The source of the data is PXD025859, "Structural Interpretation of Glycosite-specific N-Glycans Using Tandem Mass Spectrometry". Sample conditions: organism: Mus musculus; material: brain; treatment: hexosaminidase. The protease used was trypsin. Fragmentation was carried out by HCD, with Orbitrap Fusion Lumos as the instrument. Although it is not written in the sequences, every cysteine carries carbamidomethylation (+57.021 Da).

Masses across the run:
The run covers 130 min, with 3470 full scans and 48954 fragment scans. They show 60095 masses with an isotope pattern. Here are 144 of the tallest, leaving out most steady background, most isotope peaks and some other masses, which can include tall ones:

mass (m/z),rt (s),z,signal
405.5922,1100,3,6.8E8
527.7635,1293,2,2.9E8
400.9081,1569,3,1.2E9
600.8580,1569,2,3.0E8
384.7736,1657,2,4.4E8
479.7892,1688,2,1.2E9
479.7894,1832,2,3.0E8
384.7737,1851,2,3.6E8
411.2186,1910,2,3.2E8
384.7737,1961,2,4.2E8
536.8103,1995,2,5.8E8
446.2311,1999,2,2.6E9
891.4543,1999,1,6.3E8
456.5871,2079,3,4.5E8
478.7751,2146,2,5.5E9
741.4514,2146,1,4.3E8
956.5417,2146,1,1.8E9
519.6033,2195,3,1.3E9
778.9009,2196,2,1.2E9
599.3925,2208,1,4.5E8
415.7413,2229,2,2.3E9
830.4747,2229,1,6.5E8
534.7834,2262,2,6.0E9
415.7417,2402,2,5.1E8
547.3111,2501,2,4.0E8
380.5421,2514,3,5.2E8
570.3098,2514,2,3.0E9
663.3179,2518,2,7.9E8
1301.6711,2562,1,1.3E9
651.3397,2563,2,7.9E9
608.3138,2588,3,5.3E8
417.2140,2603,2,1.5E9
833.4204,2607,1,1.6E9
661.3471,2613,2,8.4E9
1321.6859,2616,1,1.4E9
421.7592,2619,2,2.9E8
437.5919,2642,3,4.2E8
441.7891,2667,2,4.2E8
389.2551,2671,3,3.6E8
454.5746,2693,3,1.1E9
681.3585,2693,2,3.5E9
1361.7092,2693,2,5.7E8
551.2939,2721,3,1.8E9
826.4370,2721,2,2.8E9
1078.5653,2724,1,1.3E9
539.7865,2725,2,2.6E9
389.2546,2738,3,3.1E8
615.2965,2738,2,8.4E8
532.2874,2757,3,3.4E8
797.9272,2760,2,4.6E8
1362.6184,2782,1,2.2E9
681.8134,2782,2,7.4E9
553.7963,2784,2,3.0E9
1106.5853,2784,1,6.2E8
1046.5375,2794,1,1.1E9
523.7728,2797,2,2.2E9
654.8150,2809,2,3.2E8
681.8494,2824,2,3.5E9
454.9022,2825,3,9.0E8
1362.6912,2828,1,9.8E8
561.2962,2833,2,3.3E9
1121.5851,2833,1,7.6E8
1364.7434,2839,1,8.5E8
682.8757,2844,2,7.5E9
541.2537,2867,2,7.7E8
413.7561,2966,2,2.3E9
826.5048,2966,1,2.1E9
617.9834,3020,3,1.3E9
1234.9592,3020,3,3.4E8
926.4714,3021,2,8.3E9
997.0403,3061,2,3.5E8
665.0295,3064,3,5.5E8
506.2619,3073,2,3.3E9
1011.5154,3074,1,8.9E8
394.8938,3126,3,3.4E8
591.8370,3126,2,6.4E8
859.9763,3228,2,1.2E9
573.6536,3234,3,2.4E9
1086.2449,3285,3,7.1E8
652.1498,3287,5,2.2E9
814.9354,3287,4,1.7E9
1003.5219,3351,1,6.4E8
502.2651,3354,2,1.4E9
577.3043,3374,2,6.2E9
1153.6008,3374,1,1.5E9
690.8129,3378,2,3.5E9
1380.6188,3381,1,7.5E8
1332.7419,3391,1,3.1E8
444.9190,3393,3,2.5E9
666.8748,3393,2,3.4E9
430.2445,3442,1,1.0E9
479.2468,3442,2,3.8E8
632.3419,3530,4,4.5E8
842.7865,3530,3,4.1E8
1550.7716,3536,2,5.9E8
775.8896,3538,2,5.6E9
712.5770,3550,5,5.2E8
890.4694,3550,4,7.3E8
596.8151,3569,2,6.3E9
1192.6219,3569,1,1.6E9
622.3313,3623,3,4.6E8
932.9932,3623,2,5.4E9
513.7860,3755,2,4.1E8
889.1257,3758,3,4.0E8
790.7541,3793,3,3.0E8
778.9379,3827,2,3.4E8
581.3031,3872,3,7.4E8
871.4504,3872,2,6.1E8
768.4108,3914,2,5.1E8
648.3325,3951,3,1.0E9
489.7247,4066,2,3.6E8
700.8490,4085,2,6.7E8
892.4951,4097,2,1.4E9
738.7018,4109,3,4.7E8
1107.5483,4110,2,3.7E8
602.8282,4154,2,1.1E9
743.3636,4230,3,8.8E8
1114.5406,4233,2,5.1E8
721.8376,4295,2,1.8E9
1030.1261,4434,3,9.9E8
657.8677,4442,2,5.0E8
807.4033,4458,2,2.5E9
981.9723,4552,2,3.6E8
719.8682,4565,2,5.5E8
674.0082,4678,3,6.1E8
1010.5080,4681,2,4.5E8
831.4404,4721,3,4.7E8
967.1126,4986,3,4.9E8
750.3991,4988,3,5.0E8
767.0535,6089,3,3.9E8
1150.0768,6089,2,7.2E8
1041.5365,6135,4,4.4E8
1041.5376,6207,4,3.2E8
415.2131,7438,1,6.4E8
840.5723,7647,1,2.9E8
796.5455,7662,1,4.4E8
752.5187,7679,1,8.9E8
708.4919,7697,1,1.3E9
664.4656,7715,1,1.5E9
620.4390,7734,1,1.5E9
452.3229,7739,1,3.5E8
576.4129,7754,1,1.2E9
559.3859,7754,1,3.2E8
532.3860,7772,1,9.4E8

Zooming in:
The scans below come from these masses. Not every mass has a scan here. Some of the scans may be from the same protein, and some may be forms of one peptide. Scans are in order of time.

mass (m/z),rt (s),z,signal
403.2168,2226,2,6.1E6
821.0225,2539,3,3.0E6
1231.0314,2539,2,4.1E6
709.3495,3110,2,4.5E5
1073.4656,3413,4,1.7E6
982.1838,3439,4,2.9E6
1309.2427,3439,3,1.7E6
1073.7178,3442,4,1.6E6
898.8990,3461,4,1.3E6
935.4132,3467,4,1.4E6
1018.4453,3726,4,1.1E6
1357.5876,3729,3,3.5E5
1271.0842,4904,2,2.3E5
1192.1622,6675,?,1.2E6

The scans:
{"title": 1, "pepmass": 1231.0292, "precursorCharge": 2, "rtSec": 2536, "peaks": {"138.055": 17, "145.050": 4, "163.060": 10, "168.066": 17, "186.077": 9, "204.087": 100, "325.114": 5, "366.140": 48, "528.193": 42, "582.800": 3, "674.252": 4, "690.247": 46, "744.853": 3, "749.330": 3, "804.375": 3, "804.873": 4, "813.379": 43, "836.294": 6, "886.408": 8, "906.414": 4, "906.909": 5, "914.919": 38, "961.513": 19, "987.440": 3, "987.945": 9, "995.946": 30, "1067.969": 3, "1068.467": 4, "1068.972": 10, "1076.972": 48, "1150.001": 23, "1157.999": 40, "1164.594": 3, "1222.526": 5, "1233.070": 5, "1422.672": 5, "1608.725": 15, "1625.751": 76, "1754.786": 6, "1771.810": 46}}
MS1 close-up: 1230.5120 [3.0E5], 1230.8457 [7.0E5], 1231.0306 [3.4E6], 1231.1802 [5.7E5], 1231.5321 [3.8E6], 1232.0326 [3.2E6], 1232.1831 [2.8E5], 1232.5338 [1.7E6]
Candidate: none found

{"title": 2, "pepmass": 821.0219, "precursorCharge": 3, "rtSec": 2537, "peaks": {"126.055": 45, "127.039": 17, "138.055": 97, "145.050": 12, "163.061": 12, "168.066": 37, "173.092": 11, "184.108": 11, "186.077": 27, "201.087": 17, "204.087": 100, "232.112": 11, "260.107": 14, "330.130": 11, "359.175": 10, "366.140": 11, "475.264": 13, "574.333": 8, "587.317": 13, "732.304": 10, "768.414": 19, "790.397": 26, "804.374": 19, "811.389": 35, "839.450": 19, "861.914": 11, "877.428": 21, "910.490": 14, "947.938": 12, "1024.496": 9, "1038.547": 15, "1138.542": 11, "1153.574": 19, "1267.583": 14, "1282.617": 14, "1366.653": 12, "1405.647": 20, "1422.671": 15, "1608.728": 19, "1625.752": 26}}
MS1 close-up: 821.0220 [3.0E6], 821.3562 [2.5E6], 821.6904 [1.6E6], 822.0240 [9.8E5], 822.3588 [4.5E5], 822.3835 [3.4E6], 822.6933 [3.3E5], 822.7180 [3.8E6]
Candidate: QMVENFSPNQTK plus an N-glycan near 1038 Da; its composition is open
Certainty: highly likely, 90%
Assigned peaks: 138.06 oxonium HexNAc fragment, 168.07 oxonium HexNAc-2H2O, 186.08 oxonium HexNAc-H2O, 204.09 oxonium HexNAc, 232.11 a2, 260.11 b2, 359.18 b3, 366.14 oxonium HexHexNAc, 587.32 y5, 732.30 b6-NH3, 804.37 y7-NH3, 1422.67 Y0, 1625.75 Y1

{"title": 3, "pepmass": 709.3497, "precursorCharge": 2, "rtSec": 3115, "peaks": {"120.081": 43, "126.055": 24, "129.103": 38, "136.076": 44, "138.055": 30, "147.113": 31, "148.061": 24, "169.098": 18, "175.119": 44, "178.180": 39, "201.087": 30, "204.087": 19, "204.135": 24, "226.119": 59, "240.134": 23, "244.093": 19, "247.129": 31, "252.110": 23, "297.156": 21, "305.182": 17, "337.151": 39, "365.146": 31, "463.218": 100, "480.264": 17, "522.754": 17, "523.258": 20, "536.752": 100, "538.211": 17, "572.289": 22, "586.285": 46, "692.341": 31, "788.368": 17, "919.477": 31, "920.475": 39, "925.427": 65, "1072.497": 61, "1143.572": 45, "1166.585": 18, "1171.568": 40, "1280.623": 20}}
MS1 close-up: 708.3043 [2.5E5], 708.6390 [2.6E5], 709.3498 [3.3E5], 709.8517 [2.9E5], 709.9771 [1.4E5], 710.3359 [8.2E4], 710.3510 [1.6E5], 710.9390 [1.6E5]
Candidate: HNFRPGTDFVVE
Certainty: almost certain, 99%
Assigned peaks: 120.08 immonium F, 148.06 y1, 247.13 y2, 252.11 b2, 463.22 b8^2, 536.75 b9^2, 586.29 b10^2, 925.43 b8, 1072.50 b9, 1143.57 a10, 1166.59 y10, 1171.57 b10, 1280.62 y11

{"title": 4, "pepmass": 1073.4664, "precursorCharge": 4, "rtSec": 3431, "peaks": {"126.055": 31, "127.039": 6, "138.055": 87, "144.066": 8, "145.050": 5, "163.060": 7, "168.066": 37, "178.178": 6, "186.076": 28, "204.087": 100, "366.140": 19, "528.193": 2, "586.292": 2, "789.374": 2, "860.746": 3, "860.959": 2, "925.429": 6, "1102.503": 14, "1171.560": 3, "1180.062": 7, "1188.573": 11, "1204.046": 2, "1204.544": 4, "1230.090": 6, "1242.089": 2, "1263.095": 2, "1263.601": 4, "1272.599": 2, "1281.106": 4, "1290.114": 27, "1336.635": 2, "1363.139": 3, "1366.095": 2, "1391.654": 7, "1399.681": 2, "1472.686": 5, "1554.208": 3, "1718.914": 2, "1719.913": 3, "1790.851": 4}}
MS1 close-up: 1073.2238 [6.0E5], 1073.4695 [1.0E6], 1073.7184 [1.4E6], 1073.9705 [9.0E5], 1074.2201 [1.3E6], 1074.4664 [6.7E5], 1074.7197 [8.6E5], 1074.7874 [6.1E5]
Candidate: HNFRPGTDFVVEYIDSNHTK plus an N-glycan near 1915 Da; its composition is open
Certainty: highly likely, 90%
Assigned peaks: 138.06 oxonium HexNAc fragment, 144.07 oxonium HexNAc fragment, 168.07 oxonium HexNAc-2H2O, 186.08 oxonium HexNAc-H2O, 204.09 oxonium HexNAc, 366.14 oxonium HexHexNAc, 528.19 oxonium Hex2HexNAc, 586.29 y5, 925.43 b8, 1171.56 b10, 1188.57 y10-NH3, 1290.11 Y1^2, 1363.14 Y1+Fuc^2, 1391.65 Y2^2, 1399.68 b12, 1472.69 Y3^2, 1790.85 b15

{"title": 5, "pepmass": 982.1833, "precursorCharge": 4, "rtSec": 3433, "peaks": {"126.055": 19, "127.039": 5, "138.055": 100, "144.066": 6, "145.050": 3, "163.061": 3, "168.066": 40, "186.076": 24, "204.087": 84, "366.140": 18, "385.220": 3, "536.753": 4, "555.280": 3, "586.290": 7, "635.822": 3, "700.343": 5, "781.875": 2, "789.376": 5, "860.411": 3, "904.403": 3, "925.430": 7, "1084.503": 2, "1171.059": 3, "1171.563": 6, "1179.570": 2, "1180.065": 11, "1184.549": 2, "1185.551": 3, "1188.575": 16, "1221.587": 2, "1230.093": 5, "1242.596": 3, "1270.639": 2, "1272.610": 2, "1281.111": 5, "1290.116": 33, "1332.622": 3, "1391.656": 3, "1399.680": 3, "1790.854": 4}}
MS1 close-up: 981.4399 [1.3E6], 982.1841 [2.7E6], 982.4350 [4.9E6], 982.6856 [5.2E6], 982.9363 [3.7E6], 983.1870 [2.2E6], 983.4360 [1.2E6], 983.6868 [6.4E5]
Candidate: HNFRPGTDFVVEYIDSNHTK plus an N-glycan near 1550 Da; its composition is open
Certainty: highly likely, 90%
Assigned peaks: 138.06 oxonium HexNAc fragment, 144.07 oxonium HexNAc fragment, 168.07 oxonium HexNAc-2H2O, 186.08 oxonium HexNAc-H2O, 204.09 oxonium HexNAc, 366.14 oxonium HexHexNAc, 385.22 y3, 536.75 b9^2, 555.28 b4, 635.82 b11^2, 700.34 b12^2, 781.88 b13^2, 860.41 Y1^3, 925.43 b8, 1171.56 b10, 1270.64 b11, 1290.12 Y1^2, 1391.66 Y2^2, 1399.68 b12, 1790.85 b15

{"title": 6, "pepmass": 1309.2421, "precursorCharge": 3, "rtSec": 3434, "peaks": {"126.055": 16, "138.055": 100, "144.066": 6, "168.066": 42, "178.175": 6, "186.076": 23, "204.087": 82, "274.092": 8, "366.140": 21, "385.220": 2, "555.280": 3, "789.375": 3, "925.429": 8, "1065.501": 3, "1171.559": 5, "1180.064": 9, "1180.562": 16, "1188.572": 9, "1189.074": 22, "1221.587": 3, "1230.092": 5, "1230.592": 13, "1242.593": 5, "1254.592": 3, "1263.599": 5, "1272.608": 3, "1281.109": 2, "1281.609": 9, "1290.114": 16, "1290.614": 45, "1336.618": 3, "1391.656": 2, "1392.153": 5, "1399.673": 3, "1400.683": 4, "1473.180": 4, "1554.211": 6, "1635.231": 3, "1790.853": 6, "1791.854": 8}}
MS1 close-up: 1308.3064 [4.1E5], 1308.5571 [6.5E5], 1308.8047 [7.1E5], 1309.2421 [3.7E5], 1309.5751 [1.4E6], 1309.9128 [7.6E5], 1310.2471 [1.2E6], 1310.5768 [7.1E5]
Candidate: HNFRPGTDFVVEYIDSN(+1548.54)HTK with an M+1 precursor
Certainty: highly likely, 90%
Assigned peaks: 138.06 oxonium HexNAc fragment, 144.07 oxonium HexNAc fragment, 168.07 oxonium HexNAc-2H2O, 186.08 oxonium HexNAc-H2O, 204.09 oxonium HexNAc, 274.09 oxonium NeuAc-H2O, 366.14 oxonium HexHexNAc, 385.22 y3, 555.28 b4, 925.43 b8, 1171.56 b10, 1290.11 Y1^2, 1290.61 Y1^2 13C, 1391.66 Y2^2, 1392.15 Y2^2 13C, 1399.67 b12, 1400.68 b12 13C, 1790.85 b15, 1791.85 b15 13C

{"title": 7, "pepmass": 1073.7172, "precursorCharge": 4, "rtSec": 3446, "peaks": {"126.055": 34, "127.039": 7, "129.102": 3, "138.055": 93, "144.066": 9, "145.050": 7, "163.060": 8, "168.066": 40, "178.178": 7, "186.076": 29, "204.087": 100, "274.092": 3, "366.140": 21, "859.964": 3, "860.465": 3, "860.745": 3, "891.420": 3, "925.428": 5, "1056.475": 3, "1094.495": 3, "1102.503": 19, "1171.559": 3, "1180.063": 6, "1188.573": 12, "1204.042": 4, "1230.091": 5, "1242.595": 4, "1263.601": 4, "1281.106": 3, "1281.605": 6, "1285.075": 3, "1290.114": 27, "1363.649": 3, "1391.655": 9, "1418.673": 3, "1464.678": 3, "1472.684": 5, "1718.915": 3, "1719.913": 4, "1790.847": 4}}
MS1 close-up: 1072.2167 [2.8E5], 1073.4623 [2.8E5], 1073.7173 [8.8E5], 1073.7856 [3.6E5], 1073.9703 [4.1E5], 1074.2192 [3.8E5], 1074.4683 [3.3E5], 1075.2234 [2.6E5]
Candidate: none found

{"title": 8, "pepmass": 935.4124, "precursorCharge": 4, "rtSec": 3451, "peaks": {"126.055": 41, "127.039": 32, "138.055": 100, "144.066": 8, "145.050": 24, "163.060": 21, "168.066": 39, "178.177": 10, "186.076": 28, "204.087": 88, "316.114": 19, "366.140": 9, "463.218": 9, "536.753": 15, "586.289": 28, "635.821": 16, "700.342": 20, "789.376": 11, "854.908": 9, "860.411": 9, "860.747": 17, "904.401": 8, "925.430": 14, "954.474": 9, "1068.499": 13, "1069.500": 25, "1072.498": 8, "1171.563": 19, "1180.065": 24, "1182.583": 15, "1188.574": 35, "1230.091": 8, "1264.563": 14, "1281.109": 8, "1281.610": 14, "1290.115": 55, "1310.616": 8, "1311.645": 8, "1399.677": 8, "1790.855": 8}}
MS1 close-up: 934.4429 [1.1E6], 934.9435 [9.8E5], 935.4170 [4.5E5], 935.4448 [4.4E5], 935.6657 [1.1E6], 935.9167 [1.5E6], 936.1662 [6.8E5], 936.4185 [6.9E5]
Candidate: none found

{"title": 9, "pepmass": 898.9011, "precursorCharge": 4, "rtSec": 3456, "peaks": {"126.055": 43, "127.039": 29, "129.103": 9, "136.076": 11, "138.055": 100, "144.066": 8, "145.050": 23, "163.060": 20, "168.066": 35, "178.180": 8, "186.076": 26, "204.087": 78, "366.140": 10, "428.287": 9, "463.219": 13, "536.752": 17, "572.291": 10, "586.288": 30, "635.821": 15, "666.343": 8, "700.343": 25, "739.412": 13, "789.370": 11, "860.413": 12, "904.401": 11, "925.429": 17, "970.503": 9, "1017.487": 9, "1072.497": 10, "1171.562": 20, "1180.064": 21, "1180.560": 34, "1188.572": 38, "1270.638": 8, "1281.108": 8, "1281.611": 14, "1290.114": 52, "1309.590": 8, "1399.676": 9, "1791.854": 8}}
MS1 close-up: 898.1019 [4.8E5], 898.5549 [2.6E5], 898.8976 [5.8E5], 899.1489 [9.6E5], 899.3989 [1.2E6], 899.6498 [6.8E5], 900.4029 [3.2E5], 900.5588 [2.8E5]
Candidate: none found

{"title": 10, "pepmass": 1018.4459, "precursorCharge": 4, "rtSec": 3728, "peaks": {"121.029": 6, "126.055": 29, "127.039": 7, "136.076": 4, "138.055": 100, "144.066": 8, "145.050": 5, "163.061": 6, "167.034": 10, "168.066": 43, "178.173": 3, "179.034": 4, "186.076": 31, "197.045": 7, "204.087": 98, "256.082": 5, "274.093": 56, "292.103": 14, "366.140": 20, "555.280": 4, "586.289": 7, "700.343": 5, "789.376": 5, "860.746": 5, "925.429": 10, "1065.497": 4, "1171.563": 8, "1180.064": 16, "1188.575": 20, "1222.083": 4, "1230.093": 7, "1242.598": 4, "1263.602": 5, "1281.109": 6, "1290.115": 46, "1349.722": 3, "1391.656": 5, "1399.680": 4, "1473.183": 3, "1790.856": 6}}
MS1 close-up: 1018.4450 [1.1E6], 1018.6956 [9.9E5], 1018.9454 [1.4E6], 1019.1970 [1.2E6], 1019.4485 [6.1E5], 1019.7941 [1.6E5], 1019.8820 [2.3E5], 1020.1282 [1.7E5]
Candidate: HNFRPGTDFVVEYIDSN(+1694.60)HTK
Certainty: highly likely, 90%
Assigned peaks: 136.08 immonium Y, 138.06 oxonium HexNAc fragment, 144.07 oxonium HexNAc fragment, 168.07 oxonium HexNAc-2H2O, 186.08 oxonium HexNAc-H2O, 204.09 oxonium HexNAc, 274.09 oxonium NeuAc-H2O, 292.10 oxonium NeuAc, 366.14 oxonium HexHexNAc, 555.28 b4, 700.34 b12^2, 925.43 b8, 1171.56 b10, 1290.12 Y1^2, 1391.66 Y2^2, 1399.68 b12, 1790.86 b15

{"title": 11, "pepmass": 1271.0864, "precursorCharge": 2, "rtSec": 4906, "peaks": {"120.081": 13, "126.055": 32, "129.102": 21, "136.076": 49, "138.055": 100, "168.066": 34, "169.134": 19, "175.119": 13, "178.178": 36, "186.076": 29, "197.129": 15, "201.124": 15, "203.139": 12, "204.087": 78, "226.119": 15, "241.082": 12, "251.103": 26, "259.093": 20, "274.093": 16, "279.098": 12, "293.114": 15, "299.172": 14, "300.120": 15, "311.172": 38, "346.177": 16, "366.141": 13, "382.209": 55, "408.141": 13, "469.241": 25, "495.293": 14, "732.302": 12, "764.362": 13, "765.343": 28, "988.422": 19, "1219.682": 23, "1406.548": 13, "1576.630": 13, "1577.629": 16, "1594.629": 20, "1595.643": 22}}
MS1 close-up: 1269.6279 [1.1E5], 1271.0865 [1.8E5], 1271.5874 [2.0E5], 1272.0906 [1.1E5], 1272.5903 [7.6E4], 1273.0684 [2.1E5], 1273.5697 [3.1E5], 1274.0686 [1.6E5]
Candidate: DKEETEGNESSEATSPVNAIYSLA
Certainty: about even, 60%
Assigned peaks: 136.08 immonium Y, 203.14 y2, 226.12 b2-H2O, 732.30 b6, 988.42 b19^2, 1406.55 b13, 1576.63 b15-H2O, 1577.63 b15-H2O 13C, 1594.63 b15, 1595.64 b15 13C

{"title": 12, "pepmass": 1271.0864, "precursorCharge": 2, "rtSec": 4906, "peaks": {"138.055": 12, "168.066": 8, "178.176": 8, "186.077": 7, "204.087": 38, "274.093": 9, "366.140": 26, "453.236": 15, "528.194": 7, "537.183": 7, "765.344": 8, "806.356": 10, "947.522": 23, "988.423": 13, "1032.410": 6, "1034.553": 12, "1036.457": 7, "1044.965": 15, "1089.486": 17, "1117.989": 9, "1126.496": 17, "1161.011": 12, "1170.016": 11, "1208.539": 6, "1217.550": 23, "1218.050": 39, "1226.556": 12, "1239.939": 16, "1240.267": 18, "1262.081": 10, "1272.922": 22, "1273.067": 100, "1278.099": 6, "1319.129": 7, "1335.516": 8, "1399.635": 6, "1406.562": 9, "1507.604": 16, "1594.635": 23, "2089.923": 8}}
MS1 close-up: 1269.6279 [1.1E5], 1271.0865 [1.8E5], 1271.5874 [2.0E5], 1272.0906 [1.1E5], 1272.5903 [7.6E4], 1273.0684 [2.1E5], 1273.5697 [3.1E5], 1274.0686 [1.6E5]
Candidate: DKEETEGNESSEATSPVNAIYSLA
Certainty: highly likely, 90%
Assigned peaks: 453.24 y4, 947.52 y9, 988.42 b19^2, 1032.41 b9, 1034.55 y10, 1036.46 b20-NH3^2, 1044.97 b20^2, 1117.99 b21-NH3^2, 1126.50 b21^2, 1161.01 b22-H2O^2, 1170.02 b22^2, 1217.55 b23-H2O^2, 1218.05 b23-NH3^2, 1226.56 b23^2, 1262.08 prec-H2O^2, 1335.52 b12, 1406.56 b13, 1507.60 b14, 1594.64 b15

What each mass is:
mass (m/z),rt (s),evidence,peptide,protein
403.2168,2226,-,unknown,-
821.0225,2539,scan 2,QMVENFSPNQTK plus an N-glycan near 1038 Da; its composition is open,Nfasc
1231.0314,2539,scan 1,unknown,-
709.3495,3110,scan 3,HNFRPGTDFVVE,Nfasc
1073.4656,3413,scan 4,"HNFRPGTDFVVEYIDSNHTK with an N-glycan of about 1915 Da, composition not settled",Nfasc
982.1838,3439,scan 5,HNFRPGTDFVVEYIDSNHTK carrying about 1550 Da of N-glycan of unsettled composition,Nfasc
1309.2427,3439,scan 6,HNFRPGTDFVVEYIDSN(+1548.54)HTK with an M+1 precursor,Nfasc
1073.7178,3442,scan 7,unknown,-
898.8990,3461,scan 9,unknown,-
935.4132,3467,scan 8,unknown,-
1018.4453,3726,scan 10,HNFRPGTDFVVEYIDSN(+1694.60)HTK,Nfasc
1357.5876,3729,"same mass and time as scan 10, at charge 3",HNFRPGTDFVVEYIDSN(+1694.60)HTK,Nfasc
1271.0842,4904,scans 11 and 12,DKEETEGNESSEATSPVNAIYSLA,Nfasc
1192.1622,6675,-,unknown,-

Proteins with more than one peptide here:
- Scans 2, 3, 4, 5, 6, 10 and 12: 4 peptides of Neurofascin (Nfasc, Q810U3). These scans cover residues 873-884, 1031-1050 and 1217-1240 of its 1240 residues. Scan 11 may belong here too.